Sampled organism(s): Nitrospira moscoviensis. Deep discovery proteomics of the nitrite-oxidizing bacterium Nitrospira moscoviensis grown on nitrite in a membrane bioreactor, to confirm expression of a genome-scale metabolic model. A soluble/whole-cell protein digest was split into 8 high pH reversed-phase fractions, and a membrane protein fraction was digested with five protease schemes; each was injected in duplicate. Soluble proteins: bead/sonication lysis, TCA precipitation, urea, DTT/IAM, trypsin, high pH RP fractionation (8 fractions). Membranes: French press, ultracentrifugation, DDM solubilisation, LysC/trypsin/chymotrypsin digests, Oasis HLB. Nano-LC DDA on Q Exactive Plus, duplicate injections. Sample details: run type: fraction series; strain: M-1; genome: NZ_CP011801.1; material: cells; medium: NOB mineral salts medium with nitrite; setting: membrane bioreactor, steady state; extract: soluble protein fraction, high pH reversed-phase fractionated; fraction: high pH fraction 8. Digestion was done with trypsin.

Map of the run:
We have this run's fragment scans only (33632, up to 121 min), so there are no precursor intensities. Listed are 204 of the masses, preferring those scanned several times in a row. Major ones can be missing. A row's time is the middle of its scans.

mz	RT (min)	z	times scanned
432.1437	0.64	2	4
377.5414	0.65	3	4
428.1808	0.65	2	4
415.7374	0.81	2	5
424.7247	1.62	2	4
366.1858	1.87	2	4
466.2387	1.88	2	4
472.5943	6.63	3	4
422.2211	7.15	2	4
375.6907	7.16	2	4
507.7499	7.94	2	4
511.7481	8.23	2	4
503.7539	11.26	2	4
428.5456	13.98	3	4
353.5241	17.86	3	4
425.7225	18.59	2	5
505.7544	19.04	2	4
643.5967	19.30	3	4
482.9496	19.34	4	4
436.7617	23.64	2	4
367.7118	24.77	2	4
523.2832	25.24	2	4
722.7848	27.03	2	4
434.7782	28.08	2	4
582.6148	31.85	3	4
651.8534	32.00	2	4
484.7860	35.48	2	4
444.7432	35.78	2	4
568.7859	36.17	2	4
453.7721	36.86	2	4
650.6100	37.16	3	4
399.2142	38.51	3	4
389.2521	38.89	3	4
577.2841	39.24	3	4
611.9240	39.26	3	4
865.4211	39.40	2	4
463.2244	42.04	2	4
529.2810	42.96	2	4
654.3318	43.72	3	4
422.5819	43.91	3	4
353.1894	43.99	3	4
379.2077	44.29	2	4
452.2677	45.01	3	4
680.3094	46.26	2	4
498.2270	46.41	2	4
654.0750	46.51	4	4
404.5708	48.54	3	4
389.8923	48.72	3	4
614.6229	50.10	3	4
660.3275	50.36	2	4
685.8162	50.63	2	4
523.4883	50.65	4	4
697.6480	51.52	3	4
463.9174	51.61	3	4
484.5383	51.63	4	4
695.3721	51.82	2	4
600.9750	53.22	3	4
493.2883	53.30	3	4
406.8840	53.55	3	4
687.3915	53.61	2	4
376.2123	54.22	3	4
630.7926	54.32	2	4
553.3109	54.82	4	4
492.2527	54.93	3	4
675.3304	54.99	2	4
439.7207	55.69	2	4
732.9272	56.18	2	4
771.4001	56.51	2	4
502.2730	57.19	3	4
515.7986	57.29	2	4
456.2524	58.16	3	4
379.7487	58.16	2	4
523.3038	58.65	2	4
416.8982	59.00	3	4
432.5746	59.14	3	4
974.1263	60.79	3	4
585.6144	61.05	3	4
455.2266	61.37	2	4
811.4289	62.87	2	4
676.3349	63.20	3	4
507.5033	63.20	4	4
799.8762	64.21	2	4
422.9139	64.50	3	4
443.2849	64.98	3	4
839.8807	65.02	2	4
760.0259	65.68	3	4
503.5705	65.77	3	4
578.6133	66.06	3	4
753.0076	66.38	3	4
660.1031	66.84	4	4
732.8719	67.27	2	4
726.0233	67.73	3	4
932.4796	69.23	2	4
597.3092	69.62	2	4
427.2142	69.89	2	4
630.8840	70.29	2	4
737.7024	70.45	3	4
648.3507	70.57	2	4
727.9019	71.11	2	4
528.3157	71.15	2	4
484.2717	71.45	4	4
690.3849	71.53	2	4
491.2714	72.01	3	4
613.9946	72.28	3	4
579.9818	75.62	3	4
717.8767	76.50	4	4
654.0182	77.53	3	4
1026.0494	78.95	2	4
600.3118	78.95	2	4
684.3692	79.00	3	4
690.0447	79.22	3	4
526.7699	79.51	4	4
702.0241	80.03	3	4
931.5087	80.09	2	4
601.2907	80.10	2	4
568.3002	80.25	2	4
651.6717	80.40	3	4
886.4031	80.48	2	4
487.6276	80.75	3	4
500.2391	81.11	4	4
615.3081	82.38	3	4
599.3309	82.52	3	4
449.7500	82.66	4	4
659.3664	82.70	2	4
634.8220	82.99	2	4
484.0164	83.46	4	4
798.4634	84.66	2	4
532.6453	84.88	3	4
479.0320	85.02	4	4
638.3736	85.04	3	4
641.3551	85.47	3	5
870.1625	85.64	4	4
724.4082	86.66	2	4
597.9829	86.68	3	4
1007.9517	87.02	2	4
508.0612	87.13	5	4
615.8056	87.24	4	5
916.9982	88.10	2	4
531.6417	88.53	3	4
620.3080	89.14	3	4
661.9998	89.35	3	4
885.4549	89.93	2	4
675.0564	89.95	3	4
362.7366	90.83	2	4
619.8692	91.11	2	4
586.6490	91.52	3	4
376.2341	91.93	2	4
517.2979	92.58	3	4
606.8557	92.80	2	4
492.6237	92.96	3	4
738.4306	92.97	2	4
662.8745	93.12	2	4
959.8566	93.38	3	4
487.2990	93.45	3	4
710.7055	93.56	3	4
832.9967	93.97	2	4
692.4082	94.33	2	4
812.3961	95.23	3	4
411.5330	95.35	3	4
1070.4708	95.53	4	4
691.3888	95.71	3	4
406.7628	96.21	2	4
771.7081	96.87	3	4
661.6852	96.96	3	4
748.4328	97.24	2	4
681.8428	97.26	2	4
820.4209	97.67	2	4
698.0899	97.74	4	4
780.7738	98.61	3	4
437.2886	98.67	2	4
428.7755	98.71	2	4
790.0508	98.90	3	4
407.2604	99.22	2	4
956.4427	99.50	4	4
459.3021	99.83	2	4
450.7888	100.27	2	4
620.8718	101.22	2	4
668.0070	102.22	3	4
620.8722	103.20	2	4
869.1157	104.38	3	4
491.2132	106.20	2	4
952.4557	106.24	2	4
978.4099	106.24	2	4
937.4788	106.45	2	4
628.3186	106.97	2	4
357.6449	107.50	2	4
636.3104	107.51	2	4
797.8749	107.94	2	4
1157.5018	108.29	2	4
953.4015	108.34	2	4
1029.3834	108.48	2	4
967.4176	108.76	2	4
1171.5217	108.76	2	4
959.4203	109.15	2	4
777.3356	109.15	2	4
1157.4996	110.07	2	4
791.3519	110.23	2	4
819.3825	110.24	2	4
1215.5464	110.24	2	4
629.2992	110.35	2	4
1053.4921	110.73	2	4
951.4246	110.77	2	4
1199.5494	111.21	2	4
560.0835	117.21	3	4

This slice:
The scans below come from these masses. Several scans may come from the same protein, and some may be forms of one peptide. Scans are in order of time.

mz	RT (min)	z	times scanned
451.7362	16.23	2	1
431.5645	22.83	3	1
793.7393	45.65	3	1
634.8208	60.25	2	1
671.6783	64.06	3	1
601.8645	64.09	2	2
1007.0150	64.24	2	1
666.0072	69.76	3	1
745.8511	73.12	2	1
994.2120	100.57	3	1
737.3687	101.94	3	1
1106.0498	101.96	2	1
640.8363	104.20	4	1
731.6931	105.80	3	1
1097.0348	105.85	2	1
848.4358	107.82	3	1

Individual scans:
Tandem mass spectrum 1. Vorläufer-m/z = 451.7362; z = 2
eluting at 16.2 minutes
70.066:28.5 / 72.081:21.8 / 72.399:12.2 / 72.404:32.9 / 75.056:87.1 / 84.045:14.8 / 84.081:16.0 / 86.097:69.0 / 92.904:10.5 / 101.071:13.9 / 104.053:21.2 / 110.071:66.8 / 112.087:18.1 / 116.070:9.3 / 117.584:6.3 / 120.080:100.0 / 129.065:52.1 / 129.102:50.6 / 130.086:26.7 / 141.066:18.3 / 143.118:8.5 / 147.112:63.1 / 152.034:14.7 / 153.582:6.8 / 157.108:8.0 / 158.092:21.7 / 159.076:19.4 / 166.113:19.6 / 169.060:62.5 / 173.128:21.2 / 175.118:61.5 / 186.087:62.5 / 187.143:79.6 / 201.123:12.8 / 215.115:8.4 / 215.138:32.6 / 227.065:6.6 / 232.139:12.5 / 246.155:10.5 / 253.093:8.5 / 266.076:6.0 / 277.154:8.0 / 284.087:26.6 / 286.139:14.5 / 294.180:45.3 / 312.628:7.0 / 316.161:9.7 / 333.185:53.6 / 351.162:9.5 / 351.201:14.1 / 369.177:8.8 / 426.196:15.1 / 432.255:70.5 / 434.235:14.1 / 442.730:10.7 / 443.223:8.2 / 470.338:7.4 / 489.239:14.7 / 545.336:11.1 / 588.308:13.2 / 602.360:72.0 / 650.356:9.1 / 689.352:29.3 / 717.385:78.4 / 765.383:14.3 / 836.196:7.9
Peak assignments: 175.118 -> y1, 232.139 -> y2, 333.185 -> y3, 432.255 -> y4, 545.336 -> y5, 602.360 -> y6, 717.385 -> y7, 186.087 -> b2, 157.108 -> y1-18, 215.115 -> y2-17, 316.161 -> y3-17, 169.060 -> b2-17, 284.087 -> b3-17, 158.092 -> a2, 442.730 -> precursor-18^2+, 443.223 -> precursor-17^2+, 286.139 -> DGL internal, 72.081 -> imm(V), 84.045 -> imm(Q-17), 86.097 -> imm(L/I), 101.071 -> imm(Q), 112.087 -> imm(R-17)
Best hit: GQDGLVTGR
Probability correct: 99%
From: Cobyrinate a,c-diamide synthase (cbiA, A0A0K2GBA6)

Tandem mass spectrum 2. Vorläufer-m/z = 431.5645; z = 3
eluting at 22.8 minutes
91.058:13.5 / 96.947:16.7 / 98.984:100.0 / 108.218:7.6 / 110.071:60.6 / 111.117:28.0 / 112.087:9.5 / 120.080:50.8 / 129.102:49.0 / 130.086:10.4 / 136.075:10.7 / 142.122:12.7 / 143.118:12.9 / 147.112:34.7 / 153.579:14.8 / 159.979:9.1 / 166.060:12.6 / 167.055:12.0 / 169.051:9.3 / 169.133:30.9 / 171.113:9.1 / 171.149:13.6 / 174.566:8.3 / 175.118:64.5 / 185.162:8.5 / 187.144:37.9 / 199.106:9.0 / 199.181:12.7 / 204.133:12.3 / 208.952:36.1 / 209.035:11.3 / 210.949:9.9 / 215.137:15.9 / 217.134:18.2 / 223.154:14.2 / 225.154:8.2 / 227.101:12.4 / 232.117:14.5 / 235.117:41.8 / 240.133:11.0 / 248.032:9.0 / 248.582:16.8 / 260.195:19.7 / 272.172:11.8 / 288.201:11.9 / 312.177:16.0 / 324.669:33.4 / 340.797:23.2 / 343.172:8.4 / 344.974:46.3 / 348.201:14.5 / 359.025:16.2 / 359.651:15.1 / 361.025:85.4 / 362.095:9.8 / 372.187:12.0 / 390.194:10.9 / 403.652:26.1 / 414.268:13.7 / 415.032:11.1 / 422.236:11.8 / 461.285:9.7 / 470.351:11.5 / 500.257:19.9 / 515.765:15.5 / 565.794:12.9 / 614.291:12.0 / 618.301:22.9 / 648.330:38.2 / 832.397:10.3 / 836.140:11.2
Peak assignments: 175.118 -> y1, 312.177 -> y2, 500.257 -> y4, 614.291 -> y5, 343.172 -> y6^2+, 832.397 -> y7, 235.117 -> b2, 348.201 -> b3, 461.285 -> b4, 110.071 -> imm(H), 112.087 -> imm(R-17), 120.080 -> imm(F)
Best hit: PHILFANSTHR
Probability correct: 99%
From: Uncharacterized protein (NITMOv2_3488, A0A0K2GFZ4)

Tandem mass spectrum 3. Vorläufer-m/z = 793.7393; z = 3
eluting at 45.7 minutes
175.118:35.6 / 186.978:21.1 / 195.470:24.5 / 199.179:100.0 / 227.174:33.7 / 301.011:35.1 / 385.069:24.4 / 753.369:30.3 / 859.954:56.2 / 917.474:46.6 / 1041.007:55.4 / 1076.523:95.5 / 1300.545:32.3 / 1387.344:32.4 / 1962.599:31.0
Peak assignments: 175.118 -> y1, 859.954 -> y16^2+, 917.474 -> y17^2+, 1041.007 -> y19^2+, 1076.523 -> y20^2+, 227.174 -> b2, 199.179 -> a2
Best hit: LIASC[+57.0215]DAAGARPHILFANSTHR at M+1
Probability correct: 60%
From: Uncharacterized protein (NITMOv2_3488, A0A0K2GFZ4), if the peptide is right

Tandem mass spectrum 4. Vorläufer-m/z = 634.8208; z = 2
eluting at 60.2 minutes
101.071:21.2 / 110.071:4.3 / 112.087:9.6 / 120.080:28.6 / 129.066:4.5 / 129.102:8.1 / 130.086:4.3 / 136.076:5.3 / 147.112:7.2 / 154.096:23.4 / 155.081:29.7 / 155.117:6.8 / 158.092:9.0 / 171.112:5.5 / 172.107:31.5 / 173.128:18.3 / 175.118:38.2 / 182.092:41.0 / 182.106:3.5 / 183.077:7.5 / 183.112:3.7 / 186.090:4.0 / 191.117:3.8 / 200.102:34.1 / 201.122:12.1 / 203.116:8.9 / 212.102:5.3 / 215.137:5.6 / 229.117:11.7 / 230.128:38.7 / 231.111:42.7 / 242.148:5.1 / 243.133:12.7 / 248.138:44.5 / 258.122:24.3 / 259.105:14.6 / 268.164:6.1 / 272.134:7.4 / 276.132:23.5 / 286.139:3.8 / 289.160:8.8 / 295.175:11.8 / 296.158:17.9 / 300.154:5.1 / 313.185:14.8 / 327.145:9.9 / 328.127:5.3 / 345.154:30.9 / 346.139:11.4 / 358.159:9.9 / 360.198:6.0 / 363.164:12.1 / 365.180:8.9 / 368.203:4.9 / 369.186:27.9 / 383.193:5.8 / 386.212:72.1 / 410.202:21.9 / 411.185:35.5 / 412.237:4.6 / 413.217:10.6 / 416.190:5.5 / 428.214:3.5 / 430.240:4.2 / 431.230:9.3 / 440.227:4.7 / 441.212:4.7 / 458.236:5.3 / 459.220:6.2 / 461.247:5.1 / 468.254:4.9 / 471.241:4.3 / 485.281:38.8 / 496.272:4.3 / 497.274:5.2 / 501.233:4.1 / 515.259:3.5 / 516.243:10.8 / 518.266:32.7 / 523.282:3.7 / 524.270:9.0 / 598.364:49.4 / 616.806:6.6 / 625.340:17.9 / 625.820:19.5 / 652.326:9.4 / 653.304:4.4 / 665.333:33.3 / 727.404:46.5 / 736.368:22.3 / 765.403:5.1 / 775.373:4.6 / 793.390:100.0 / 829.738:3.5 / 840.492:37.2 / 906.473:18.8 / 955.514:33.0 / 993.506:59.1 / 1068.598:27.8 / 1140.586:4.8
Peak assignments: 175.118 -> y1, 289.160 -> y3, 360.198 -> y4, 461.247 -> y5, 518.266 -> y6, 665.333 -> y7, 736.368 -> y8, 793.390 -> y9, 906.473 -> y10, 993.506 -> y11, 1140.586 -> y12, 276.132 -> b2, 363.164 -> b3, 158.092 -> y1-17, 272.134 -> y3-17, 501.233 -> y6-17, 775.373 -> y9-18, 258.122 -> b2-18, 259.105 -> b2-17, 345.154 -> b3-18, 346.139 -> b3-17, 458.236 -> b4-18, 459.220 -> b4-17, 515.259 -> b5-18, 516.243 -> b5-17, 101.071 -> a1, 248.138 -> a2, 625.820 -> precursor-18^2+, 242.148 -> IGA internal, 112.087 -> imm(R-17), 120.080 -> imm(F)
Best hit: QFSIGAFGTAGGR
Probability correct: 99%
From: Methylamine utilization protein MauG (ccA1, A0A0K2G8U7)
Likely interfering peptide: QALDLEIVPNR, charge 2, m/z 634.35; its peaks: 200.102 -> b2, 313.185 -> b3, 386.212 -> y3, 428.214 -> b4, 485.281 -> y4, 598.364 -> y5, 727.404 -> y6, 840.492 -> y7, 955.514 -> y8, 1068.598 -> y9

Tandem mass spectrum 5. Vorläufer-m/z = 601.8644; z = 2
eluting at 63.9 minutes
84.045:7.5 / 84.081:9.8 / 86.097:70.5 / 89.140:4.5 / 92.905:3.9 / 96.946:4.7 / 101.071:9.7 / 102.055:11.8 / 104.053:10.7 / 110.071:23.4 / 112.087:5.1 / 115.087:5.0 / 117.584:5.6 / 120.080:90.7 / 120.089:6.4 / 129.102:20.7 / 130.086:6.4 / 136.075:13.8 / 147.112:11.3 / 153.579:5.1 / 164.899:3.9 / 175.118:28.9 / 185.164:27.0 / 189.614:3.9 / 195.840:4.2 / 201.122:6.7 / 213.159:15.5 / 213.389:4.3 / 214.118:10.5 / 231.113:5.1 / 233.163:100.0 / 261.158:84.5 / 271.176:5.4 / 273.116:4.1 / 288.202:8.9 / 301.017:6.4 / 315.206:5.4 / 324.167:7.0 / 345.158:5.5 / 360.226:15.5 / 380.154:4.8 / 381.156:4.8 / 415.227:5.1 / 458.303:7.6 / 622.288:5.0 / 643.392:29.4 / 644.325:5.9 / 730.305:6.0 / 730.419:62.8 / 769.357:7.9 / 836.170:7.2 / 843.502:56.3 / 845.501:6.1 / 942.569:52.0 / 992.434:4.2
Peak assignments: 175.118 -> y1, 288.202 -> y2, 458.303 -> y4, 643.392 -> y6, 730.419 -> y7, 843.502 -> y8, 942.569 -> y9, 261.158 -> b2, 360.226 -> b3, 271.176 -> y2-17, 233.163 -> a2, 185.164 -> LV-28 internal, 201.122 -> LS internal, 213.159 -> LV internal, 273.116 -> SGQ internal, 84.045 -> imm(Q-17), 86.097 -> imm(L/I), 101.071 -> imm(Q), 112.087 -> imm(R-17), 120.080 -> imm(F)
Best hit: FLVLSGQAVIR
Probability correct: 99%
From: Uncharacterized protein (NITMOv2_3488, A0A0K2GFZ4)

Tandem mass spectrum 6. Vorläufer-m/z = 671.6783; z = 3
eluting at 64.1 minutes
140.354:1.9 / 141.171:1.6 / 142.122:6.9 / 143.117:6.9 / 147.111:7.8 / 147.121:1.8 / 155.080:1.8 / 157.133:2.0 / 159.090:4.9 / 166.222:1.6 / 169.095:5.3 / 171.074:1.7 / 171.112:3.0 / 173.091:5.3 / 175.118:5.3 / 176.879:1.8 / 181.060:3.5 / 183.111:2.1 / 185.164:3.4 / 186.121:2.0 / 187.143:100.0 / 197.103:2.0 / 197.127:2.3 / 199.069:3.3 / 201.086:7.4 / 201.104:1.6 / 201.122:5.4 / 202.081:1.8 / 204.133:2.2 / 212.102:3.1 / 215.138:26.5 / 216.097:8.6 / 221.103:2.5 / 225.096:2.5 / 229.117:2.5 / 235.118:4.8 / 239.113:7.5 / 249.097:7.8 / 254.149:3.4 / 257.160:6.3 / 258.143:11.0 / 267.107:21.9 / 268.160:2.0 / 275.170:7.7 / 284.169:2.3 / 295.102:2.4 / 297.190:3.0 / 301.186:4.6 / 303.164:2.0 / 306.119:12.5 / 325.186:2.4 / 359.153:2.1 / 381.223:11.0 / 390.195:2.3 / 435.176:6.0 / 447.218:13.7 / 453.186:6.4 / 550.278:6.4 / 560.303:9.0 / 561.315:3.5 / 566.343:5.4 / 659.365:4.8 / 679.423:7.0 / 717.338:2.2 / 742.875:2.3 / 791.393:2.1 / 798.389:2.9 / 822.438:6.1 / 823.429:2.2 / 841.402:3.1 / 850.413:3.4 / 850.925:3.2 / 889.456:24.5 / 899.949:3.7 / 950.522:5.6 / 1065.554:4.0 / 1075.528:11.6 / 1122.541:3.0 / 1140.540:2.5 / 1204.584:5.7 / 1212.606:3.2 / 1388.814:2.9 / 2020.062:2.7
Peak assignments: 147.111 -> y1, 275.170 -> y2, 390.195 -> y3, 447.218 -> y4, 560.303 -> y5, 659.365 -> y6, 822.438 -> y7, 950.522 -> y8, 1065.554 -> y9, 1212.606 -> y10, 742.875 -> y13^2+, 850.413 -> y15^2+, 899.949 -> y16^2+, 215.138 -> b2, 257.160 -> y2-18, 258.143 -> y2-17, 798.389 -> y14-17^2+, 841.402 -> y15-18^2+, 197.127 -> b2-18, 187.143 -> a2, 143.117 -> LG-28 internal, 171.112 -> LG internal, 202.081 -> NS internal, 216.097 -> SQ internal
Best hit: TIVSQNSAFDKYVLGDQK
Probability correct: 99%
From: Methylamine utilization protein MauG (ccA1, A0A0K2G8U7)

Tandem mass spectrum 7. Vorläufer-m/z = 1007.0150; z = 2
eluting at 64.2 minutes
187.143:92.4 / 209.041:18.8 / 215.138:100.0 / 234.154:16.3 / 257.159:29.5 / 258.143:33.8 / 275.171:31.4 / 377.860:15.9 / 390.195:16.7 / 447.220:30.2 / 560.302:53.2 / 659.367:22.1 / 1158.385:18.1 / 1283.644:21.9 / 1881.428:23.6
The same neutral mass as scan 6, in a different charge state and at about the same time. Recurring here: scan 6's b2, y2, y3, y4, y5 and y6.
Peak assignments: 275.171 -> y2, 390.195 -> y3, 447.220 -> y4, 560.302 -> y5, 659.367 -> y6, 1283.644 -> y11, 215.138 -> b2, 257.159 -> y2-18, 258.143 -> y2-17, 187.143 -> a2
Best hit: TIVSQNSAFDKYVLGDQK
Probability correct: 90%
From: Methylamine utilization protein MauG (ccA1, A0A0K2G8U7)

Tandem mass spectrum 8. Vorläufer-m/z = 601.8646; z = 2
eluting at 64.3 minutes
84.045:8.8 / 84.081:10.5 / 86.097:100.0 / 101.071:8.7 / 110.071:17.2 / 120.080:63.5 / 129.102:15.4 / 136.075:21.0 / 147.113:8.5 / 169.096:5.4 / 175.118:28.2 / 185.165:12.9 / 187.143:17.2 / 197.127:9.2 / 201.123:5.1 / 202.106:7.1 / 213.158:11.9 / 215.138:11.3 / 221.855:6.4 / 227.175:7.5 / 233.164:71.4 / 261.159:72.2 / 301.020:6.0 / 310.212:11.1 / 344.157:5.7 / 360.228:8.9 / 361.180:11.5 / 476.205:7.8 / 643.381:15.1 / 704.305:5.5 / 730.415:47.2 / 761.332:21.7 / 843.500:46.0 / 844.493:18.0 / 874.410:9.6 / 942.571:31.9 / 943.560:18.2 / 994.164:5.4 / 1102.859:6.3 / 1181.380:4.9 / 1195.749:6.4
The same precursor as scan 5 and at about the same time. Recurring here: that scan's b2, b3, y1, y6, y7, y8 and y9.
Peak assignments: 175.118 -> y1, 643.381 -> y6, 730.415 -> y7, 843.500 -> y8, 942.571 -> y9, 261.159 -> b2, 360.228 -> b3, 233.164 -> a2, 185.165 -> LV-28 internal, 201.123 -> LS internal, 213.158 -> LV internal, 344.157 -> SGQA internal, 84.045 -> imm(Q-17), 86.097 -> imm(L/I), 101.071 -> imm(Q), 120.080 -> imm(F)
Best hit: FLVLSGQAVIR
Probability correct: 99%
From: Uncharacterized protein (NITMOv2_3488, A0A0K2GFZ4)

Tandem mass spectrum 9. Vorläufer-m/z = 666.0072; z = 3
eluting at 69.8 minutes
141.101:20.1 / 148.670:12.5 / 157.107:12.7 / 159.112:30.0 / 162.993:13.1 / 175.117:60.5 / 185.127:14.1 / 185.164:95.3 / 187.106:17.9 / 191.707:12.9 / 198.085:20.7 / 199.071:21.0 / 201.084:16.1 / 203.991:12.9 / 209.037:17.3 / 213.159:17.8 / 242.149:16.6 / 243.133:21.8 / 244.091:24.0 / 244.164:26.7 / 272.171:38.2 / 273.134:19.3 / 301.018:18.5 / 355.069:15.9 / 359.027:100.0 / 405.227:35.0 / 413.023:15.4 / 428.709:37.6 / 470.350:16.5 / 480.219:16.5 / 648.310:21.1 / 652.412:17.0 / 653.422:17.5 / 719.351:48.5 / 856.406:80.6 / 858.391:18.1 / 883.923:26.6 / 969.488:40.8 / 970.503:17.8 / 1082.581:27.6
Peak assignments: 175.117 -> y1, 405.227 -> y3, 648.310 -> y5, 719.351 -> y6, 856.406 -> y7, 428.709 -> y7^2+, 969.488 -> y8, 1082.581 -> y9, 213.159 -> b2, 157.107 -> y1-18, 883.923 -> y15-17^2+, 185.164 -> a2, 242.149 -> IQ internal, 243.133 -> EL internal, 244.091 -> QD internal
Best hit: VIQDSELELIHAQDVMR
Probability correct: 99%
From: Uncharacterized protein (NITMOv2_3488, A0A0K2GFZ4)

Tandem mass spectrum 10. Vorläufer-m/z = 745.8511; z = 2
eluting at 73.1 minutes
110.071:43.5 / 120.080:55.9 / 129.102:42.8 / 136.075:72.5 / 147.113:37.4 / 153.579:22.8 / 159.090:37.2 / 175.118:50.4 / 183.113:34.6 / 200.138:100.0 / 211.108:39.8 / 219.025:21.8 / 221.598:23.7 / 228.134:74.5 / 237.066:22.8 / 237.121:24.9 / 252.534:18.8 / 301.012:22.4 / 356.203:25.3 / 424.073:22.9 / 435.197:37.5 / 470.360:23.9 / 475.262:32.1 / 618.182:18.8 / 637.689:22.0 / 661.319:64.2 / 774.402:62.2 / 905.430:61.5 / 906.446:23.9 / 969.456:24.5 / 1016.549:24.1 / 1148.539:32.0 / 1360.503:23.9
Peak assignments: 175.118 -> y1, 475.262 -> y4, 661.319 -> y6, 774.402 -> y7, 905.430 -> y8, 1148.539 -> y10, 228.134 -> b2, 211.108 -> b2-17, 200.138 -> a2, 159.090 -> imm(W)
Best hit: NLDGWMLGESVNR
Probability correct: 99%
From: Cobyrinate a,c-diamide synthase (cbiA, A0A0K2GBA6)

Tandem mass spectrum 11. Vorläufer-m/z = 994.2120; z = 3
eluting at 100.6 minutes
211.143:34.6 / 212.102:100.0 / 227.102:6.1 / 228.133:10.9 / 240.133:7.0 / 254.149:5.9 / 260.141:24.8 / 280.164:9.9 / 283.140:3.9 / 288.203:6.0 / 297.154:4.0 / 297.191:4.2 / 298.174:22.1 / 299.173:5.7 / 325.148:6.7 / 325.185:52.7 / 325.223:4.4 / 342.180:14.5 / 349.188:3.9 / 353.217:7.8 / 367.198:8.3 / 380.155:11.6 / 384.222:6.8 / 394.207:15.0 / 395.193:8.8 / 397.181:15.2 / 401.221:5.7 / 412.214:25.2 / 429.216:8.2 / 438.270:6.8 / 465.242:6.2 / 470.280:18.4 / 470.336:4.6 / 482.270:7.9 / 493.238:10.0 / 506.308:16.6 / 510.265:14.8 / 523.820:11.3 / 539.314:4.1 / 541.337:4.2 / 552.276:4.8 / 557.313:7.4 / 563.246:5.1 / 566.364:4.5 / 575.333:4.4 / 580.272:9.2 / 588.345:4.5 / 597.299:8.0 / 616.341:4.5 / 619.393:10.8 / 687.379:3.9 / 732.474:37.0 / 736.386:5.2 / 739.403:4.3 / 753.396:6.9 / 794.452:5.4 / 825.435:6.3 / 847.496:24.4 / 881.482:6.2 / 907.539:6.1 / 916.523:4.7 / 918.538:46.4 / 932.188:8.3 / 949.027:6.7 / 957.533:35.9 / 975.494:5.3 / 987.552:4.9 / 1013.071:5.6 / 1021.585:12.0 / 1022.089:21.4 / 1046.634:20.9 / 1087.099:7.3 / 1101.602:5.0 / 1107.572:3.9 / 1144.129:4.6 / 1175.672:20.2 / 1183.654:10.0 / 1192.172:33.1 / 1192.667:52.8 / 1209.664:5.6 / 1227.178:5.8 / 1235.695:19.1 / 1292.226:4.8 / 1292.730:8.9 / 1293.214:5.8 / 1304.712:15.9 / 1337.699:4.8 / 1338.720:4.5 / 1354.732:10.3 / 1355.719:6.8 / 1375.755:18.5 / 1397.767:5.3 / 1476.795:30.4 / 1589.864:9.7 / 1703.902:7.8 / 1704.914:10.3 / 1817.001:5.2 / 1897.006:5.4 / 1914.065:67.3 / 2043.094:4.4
Peak assignments: 288.203 -> y2, 506.308 -> y4, 619.393 -> y5, 732.474 -> y6, 847.496 -> y7, 918.538 -> y8, 1046.634 -> y9, 523.820 -> y9^2+, 1175.672 -> y10, 588.345 -> y10^2+, 1304.712 -> y11, 1375.755 -> y12, 1476.795 -> y13, 1589.864 -> y14, 1703.902 -> y15, 1817.001 -> y16, 1914.065 -> y17, 957.533 -> y17^2+, 1021.585 -> y18^2+, 1087.099 -> y19^2+, 1192.172 -> y21^2+, 1235.695 -> y22^2+, 1292.226 -> y23^2+, 1397.767 -> y25^2+, 932.188 -> y25^3+, 283.140 -> b3, 397.181 -> b4, 510.265 -> b5, 597.299 -> b6, 949.027 -> y17-17^2+, 1013.071 -> y18-17^2+, 1183.654 -> y21-17^2+, 1227.178 -> y22-17^2+, 380.155 -> b4-17, 493.238 -> b5-17, 580.272 -> b6-17, 1337.699 -> b25-18^2+, 482.270 -> a5, 211.143 -> PL internal, 212.102 -> NP internal, 228.133 -> NL internal, 260.141 -> MK internal, 280.164 -> LSP-18 internal, 298.174 -> LSP internal, 325.185 -> PNL internal, 412.214 -> PNLS internal, 429.216 -> SPLM internal, 438.270 -> PLNL internal, 470.280 -> PLMK internal, 539.314 -> PLNLT internal, 1022.089 -> y18^2+ isotope, 1192.667 -> y21^2+ isotope, 1292.730 -> y23^2+ isotope, 1704.914 -> y15 isotope
Best hit: ANPNLSPLMKPLNLTAEEKADLIAFLR at M+1
Probability correct: 99%
From: Methylamine utilization protein MauG (ccA1, A0A0K2G8U7)

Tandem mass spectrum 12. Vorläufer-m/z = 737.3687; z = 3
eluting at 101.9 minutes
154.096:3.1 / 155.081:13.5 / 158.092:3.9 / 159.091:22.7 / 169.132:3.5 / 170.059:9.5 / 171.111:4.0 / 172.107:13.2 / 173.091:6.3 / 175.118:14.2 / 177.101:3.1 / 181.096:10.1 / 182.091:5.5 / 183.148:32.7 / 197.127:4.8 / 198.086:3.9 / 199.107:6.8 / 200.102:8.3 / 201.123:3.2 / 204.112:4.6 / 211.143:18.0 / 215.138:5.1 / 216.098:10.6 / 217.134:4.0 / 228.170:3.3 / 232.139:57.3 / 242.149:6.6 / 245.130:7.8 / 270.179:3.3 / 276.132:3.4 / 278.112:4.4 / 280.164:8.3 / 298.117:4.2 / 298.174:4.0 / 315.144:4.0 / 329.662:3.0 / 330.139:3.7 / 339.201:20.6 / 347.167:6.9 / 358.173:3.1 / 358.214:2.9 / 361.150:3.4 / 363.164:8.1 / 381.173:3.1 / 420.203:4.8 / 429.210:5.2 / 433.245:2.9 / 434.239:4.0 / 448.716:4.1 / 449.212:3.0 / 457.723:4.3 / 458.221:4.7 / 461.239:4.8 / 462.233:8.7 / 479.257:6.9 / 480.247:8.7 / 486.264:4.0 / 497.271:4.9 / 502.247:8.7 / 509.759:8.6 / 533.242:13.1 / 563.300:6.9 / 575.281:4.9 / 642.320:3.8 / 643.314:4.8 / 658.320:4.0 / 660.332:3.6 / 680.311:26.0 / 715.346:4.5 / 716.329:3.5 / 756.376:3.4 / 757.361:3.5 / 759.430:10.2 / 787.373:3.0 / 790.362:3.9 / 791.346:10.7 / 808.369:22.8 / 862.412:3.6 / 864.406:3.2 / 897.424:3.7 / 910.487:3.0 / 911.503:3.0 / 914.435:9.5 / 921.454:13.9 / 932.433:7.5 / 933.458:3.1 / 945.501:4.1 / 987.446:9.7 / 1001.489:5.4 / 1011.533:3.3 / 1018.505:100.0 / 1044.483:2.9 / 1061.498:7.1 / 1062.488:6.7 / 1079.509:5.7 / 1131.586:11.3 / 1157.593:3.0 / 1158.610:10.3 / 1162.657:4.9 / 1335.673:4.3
Peak assignments: 175.118 -> y1, 232.139 -> y2, 347.167 -> y3, 533.242 -> y4, 680.311 -> y5, 808.369 -> y6, 921.454 -> y7, 1018.505 -> y8, 509.759 -> y8^2+, 1131.586 -> y9, 1335.673 -> y11, 200.102 -> b2, 497.271 -> b5, 660.332 -> b6, 932.433 -> b9, 1079.509 -> b10, 158.092 -> y1-17, 330.139 -> y3-17, 790.362 -> y6-18, 791.346 -> y6-17, 1001.489 -> y8-17, 182.091 -> b2-18, 381.173 -> b4-17, 479.257 -> b5-18, 480.247 -> b5-17, 642.320 -> b6-18, 914.435 -> b9-18, 1061.498 -> b10-18, 1062.488 -> b10-17, 172.107 -> a2, 171.111 -> PT-28 internal, 181.096 -> PT-18 internal, 183.148 -> LP-28 internal, 198.086 -> NT-18 internal, 199.107 -> PT internal, 201.123 -> TV internal, 211.143 -> LP internal, 216.098 -> NT internal, 242.149 -> LQ internal, 276.132 -> QF internal, 278.112 -> YN internal, 280.164 -> PTV-18 internal, 298.174 -> PTV internal, 339.201 -> PLQ internal, 461.239 -> PTVY internal, 575.281 -> PTVYN internal, 787.373 -> PLQFWD internal, 159.091 -> imm(W)
Best hit: QAPTVYNTGFLPLQFWDGR
Probability correct: 99%
From: Methylamine utilization protein MauG (ccA1, A0A0K2G8U7)

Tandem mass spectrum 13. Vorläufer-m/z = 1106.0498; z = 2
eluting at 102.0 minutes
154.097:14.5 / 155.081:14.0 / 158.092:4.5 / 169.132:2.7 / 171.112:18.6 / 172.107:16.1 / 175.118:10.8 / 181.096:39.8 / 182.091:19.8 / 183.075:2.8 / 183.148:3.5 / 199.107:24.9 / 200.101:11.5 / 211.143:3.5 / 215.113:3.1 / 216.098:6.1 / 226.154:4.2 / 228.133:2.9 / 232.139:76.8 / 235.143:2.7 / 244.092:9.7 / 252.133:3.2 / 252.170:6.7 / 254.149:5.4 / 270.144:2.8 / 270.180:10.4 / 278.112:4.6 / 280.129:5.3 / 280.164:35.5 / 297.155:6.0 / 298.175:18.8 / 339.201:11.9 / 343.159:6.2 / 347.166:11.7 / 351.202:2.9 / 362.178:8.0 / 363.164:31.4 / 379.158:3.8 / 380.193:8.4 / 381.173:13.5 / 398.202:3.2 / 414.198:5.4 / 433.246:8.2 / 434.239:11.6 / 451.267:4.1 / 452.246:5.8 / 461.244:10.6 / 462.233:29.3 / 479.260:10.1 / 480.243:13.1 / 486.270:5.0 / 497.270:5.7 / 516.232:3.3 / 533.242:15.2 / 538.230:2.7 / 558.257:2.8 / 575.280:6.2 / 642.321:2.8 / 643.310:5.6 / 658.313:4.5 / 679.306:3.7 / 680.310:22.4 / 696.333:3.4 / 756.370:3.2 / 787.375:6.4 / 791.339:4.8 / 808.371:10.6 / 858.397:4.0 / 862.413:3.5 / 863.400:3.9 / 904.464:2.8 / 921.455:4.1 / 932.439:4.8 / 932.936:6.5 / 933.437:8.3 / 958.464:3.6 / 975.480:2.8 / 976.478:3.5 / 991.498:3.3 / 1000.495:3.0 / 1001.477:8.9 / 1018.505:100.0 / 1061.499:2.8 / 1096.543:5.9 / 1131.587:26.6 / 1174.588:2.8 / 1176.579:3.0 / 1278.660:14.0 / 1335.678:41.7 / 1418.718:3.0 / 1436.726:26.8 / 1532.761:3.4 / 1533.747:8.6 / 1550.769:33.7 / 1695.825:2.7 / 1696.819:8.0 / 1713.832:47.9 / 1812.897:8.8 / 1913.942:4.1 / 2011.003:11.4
Peak assignments: 175.118 -> y1, 232.139 -> y2, 347.166 -> y3, 533.242 -> y4, 680.310 -> y5, 808.371 -> y6, 921.455 -> y7, 1018.505 -> y8, 1131.587 -> y9, 1278.660 -> y10, 1335.678 -> y11, 1436.726 -> y12, 1550.769 -> y13, 1713.832 -> y14, 1812.897 -> y15, 1913.942 -> y16, 2011.003 -> y17, 200.101 -> b2, 297.155 -> b3, 398.202 -> b4, 497.270 -> b5, 932.439 -> b9, 158.092 -> y1-17, 215.113 -> y2-17, 791.339 -> y6-17, 1000.495 -> y8-18, 1001.477 -> y8-17, 1418.718 -> y12-18, 1532.761 -> y13-18, 1533.747 -> y13-17, 1695.825 -> y14-18, 1696.819 -> y14-17, 182.091 -> b2-18, 183.075 -> b2-17, 280.129 -> b3-17, 380.193 -> b4-18, 381.173 -> b4-17, 479.260 -> b5-18, 480.243 -> b5-17, 642.321 -> b6-18, 643.310 -> b6-17, 756.370 -> b7-18, 858.397 -> b8-17, 1061.499 -> b10-18, 1174.588 -> b11-18, 172.107 -> a2, 1096.543 -> precursor-18^2+, 171.112 -> PT-28 internal, 181.096 -> PT-18 internal, 183.148 -> LP-28 internal, 199.107 -> PT internal, 211.143 -> LP internal, 216.098 -> NT internal, 252.133 -> APT-18 internal, 270.144 -> APT internal, 278.112 -> YN internal, 280.164 -> PTV-18 internal, 298.175 -> PTV internal, 339.201 -> PLQ internal, 379.158 -> YNT internal, 486.270 -> PLQF internal, 575.280 -> PTVYN internal, 787.375 -> PLQFWD internal, 933.437 -> b9 isotope
Best hit: QAPTVYNTGFLPLQFWDGR at M+1
Probability correct: 99%
From: Methylamine utilization protein MauG (ccA1, A0A0K2G8U7)

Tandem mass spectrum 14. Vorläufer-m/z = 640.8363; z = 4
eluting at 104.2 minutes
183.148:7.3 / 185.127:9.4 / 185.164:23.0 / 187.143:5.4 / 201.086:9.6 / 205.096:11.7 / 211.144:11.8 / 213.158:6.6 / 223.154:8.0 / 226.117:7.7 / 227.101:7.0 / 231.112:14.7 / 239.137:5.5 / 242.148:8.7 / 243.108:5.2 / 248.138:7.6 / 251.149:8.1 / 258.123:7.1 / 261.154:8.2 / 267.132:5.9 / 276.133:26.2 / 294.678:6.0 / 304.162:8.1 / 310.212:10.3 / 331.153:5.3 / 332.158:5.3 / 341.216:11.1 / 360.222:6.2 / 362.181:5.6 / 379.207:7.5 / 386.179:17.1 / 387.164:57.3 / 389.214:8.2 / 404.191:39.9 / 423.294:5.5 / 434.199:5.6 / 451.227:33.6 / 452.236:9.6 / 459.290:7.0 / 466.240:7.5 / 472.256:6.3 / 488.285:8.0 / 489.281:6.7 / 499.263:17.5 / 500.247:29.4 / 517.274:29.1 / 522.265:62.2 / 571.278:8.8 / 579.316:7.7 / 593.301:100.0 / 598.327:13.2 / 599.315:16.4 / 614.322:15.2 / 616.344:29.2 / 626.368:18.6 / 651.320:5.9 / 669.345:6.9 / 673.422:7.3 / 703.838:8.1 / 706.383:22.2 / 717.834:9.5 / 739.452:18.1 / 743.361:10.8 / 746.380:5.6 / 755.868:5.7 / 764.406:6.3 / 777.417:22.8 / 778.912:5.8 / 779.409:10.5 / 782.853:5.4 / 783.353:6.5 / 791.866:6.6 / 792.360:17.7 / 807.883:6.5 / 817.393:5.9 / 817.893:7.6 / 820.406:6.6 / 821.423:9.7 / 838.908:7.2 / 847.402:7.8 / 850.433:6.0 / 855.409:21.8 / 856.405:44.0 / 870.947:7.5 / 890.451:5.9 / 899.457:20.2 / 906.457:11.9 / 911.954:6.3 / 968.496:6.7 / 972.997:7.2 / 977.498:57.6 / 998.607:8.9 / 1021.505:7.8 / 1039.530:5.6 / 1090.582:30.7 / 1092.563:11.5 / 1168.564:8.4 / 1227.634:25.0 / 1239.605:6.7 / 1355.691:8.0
Peak assignments: 304.162 -> y2, 451.227 -> y3, 226.117 -> y3^2+, 522.265 -> y4, 593.301 -> y5, 706.383 -> y6, 777.417 -> y7, 389.214 -> y7^2+, 906.457 -> y8, 977.498 -> y9, 1090.582 -> y10, 1227.634 -> y11, 614.322 -> y11^2+, 1355.691 -> y12, 870.947 -> y17^2+, 899.457 -> y18^2+, 972.997 -> y19^2+, 276.133 -> b2, 404.191 -> b3, 517.274 -> b4, 616.344 -> b5, 434.199 -> y3-17, 669.345 -> y12-18^2+, 890.451 -> y18-18^2+, 258.123 -> b2-18, 386.179 -> b3-18, 387.164 -> b3-17, 499.263 -> b4-18, 500.247 -> b4-17, 598.327 -> b5-18, 599.315 -> b5-17, 746.380 -> b6-17, 248.138 -> a2, 489.281 -> a4, 185.127 -> IA internal, 185.164 -> LV-28 internal, 201.086 -> AE internal, 205.096 -> FG internal, 213.158 -> LV internal, 223.154 -> HI-28 internal, 242.148 -> QL internal, 243.108 -> GGGA internal, 251.149 -> HI internal, 341.216 -> QLV internal, 379.207 -> LQH internal, 466.240 -> SLQH internal, 488.285 -> FQLV internal
Best hit: QFQLVFGGGASLQHIAEAIAAFER
Probability correct: 99%
From: Methylamine utilization protein MauG (ccA1, A0A0K2G8U7)

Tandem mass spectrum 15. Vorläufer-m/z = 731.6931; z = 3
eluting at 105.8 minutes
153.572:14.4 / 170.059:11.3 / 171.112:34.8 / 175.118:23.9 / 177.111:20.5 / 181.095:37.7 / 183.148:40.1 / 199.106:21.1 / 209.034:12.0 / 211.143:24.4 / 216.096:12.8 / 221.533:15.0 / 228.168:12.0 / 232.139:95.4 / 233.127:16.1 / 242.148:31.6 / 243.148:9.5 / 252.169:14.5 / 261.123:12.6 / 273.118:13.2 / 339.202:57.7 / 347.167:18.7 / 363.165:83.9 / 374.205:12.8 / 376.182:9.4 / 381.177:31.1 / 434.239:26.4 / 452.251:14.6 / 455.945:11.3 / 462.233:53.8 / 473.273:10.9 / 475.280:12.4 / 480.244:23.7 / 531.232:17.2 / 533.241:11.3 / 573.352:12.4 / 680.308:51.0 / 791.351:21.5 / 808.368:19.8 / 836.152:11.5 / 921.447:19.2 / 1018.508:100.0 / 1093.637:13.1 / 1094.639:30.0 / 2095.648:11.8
Against scan 12, this peptide measures about 17.03 Da lighter. Recurring here: scan 12's y1, y2, y3, y4, y5, y6, y7 and y8. Shifted by that mass: scan 12's b5 to 480.244.
Peak assignments: 175.118 -> y1, 232.139 -> y2, 347.167 -> y3, 533.241 -> y4, 680.308 -> y5, 808.368 -> y6, 921.447 -> y7, 1018.508 -> y8, 381.177 -> b4, 480.244 -> b5, 791.351 -> y6-17, 363.165 -> b4-18, 462.233 -> b5-18, 452.251 -> a5, 171.112 -> PT-28 internal, 181.095 -> PT-18 internal, 183.148 -> LP-28 internal, 199.106 -> PT internal, 211.143 -> LP internal, 216.096 -> NT internal, 242.148 -> LQ internal, 273.118 -> NTG internal, 339.202 -> PLQ internal
Best hit: [-17.0265]-QAPTVYNTGFLPLQFWDGR
Probability correct: 99%
From: Methylamine utilization protein MauG (ccA1, A0A0K2G8U7)

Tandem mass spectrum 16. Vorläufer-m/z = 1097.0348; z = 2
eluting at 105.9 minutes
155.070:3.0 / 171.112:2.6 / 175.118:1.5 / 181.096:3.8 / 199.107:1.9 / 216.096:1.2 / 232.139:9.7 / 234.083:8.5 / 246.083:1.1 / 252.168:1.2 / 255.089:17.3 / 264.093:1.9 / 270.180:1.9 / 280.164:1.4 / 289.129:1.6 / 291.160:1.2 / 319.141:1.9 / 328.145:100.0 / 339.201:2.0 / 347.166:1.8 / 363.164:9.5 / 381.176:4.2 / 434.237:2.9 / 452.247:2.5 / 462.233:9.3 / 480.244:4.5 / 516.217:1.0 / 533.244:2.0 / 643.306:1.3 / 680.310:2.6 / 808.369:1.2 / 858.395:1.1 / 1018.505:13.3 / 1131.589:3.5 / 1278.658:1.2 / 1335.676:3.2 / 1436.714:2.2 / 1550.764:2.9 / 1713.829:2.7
Same neutral mass as scan 15, at another charge and at about the same time. Shared peaks include that scan's b5, y1, y2, y3, y4, y5, y6 and y8.
Peak assignments: 175.118 -> y1, 232.139 -> y2, 347.166 -> y3, 533.244 -> y4, 680.310 -> y5, 808.369 -> y6, 1018.505 -> y8, 1131.589 -> y9, 1278.658 -> y10, 1335.676 -> y11, 1436.714 -> y12, 1550.764 -> y13, 1713.829 -> y14, 381.176 -> b4, 480.244 -> b5, 643.306 -> b6, 858.395 -> b8, 516.217 -> y4-17, 363.164 -> b4-18, 462.233 -> b5-18, 452.247 -> a5, 339.201 -> PLQ internal
Best hit: [-17.0265]-QAPTVYNTGFLPLQFWDGR
Probability correct: 99%
From: Methylamine utilization protein MauG (ccA1, A0A0K2G8U7)

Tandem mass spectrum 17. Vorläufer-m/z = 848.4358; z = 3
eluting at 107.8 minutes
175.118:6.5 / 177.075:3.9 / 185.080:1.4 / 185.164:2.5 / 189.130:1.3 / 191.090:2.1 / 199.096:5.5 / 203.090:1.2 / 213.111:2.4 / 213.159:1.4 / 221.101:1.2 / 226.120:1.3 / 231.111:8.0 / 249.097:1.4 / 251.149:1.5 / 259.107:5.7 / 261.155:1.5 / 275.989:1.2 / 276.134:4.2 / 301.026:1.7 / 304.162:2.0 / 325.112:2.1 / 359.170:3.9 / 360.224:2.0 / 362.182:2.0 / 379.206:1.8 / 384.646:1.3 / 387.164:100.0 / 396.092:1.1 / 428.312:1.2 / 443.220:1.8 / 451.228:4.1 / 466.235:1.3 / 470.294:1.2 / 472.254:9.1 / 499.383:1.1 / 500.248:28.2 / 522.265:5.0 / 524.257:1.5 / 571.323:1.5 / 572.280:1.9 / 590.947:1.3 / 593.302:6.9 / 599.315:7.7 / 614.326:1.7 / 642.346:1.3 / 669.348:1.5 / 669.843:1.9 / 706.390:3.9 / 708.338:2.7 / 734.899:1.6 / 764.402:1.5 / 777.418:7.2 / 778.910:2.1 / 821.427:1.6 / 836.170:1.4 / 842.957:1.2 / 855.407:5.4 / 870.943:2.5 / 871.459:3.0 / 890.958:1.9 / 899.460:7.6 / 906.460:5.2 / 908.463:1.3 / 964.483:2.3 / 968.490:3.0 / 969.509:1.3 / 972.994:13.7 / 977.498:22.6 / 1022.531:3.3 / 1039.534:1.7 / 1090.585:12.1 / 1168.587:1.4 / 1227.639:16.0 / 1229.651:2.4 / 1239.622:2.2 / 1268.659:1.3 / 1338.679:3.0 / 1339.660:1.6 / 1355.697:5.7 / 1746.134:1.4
Relative to scan 14, this peptide measures about 17.03 Da lighter. Recurring here: scan 14's y9, y10, y11, y11^2+, y12, y17^2+, y18^2+ and y19^2+. Moved by the same mass: that scan's b2 to 259.107, b3 to 387.164, b4 to 500.248, b5 to 599.315.
Peak assignments: 175.118 -> y1, 304.162 -> y2, 451.228 -> y3, 226.120 -> y3^2+, 522.265 -> y4, 593.302 -> y5, 706.390 -> y6, 777.418 -> y7, 906.460 -> y8, 977.498 -> y9, 1090.585 -> y10, 1227.639 -> y11, 614.326 -> y11^2+, 1355.697 -> y12, 734.899 -> y13^2+, 870.943 -> y17^2+, 899.460 -> y18^2+, 972.994 -> y19^2+, 1022.531 -> y20^2+, 259.107 -> b2, 387.164 -> b3, 500.248 -> b4, 599.315 -> b5, 1338.679 -> y12-17, 669.348 -> y12-18^2+, 669.843 -> y12-17^2+, 890.958 -> y18-17^2+, 964.483 -> y19-17^2+, 231.111 -> a2, 359.170 -> a3, 472.254 -> a4, 571.323 -> a5, 185.164 -> LV-28 internal, 213.159 -> LV internal, 251.149 -> HI internal, 276.134 -> FQ internal, 360.224 -> LVF internal, 379.206 -> LQH internal, 466.235 -> SLQH internal
Best hit: [-17.0265]-QFQLVFGGGASLQHIAEAIAAFER
Probability correct: 99%
From: Methylamine utilization protein MauG (ccA1, A0A0K2G8U7)

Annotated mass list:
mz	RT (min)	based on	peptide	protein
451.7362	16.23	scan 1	GQDGLVTGR	cbiA
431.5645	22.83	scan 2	PHILFANSTHR	Uncharacterized protein (A0A0K2GFZ4)
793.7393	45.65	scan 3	LIASC[+57.0215]DAAGARPHILFANSTHR at M+1 (uncertain)	Uncharacterized protein (A0A0K2GFZ4), if the peptide is right
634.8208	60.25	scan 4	QFSIGAFGTAGGR	ccA1
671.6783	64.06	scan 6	TIVSQNSAFDKYVLGDQK	ccA1
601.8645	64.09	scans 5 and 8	FLVLSGQAVIR	Uncharacterized protein (A0A0K2GFZ4)
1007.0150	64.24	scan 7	TIVSQNSAFDKYVLGDQK	ccA1
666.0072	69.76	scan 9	VIQDSELELIHAQDVMR	Uncharacterized protein (A0A0K2GFZ4)
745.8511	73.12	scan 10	NLDGWMLGESVNR	cbiA
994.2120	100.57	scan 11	ANPNLSPLMKPLNLTAEEKADLIAFLR at M+1	ccA1
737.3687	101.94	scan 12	QAPTVYNTGFLPLQFWDGR	ccA1
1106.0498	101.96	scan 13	QAPTVYNTGFLPLQFWDGR at M+1	ccA1
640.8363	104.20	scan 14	QFQLVFGGGASLQHIAEAIAAFER	ccA1
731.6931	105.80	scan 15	[-17.0265]-QAPTVYNTGFLPLQFWDGR	ccA1
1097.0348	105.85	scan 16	[-17.0265]-QAPTVYNTGFLPLQFWDGR	ccA1
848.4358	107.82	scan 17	[-17.0265]-QFQLVFGGGASLQHIAEAIAAFER	ccA1

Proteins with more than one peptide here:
- Scans 1 and 10: 2 peptides of Cobyrinate a,c-diamide synthase (cbiA, A0A0K2GBA6). These scans cover residues 60-72 and 422-430 of its 468 residues.
- Scans 2, 5, 8 and 9: 3 peptides of Uncharacterized protein (NITMOv2_3488, A0A0K2GFZ4). These scans cover residues 89-99, 163-179 and 294-304 of its 368 residues. Scan 3 may belong here too.
- Scans 4, 6, 7, 11, 12, 13, 14, 15, 16 and 17: 5 peptides of Methylamine utilization protein MauG (ccA1, A0A0K2G8U7). These scans cover residues 80-111, 149-190 and 289-315 of its 331 residues.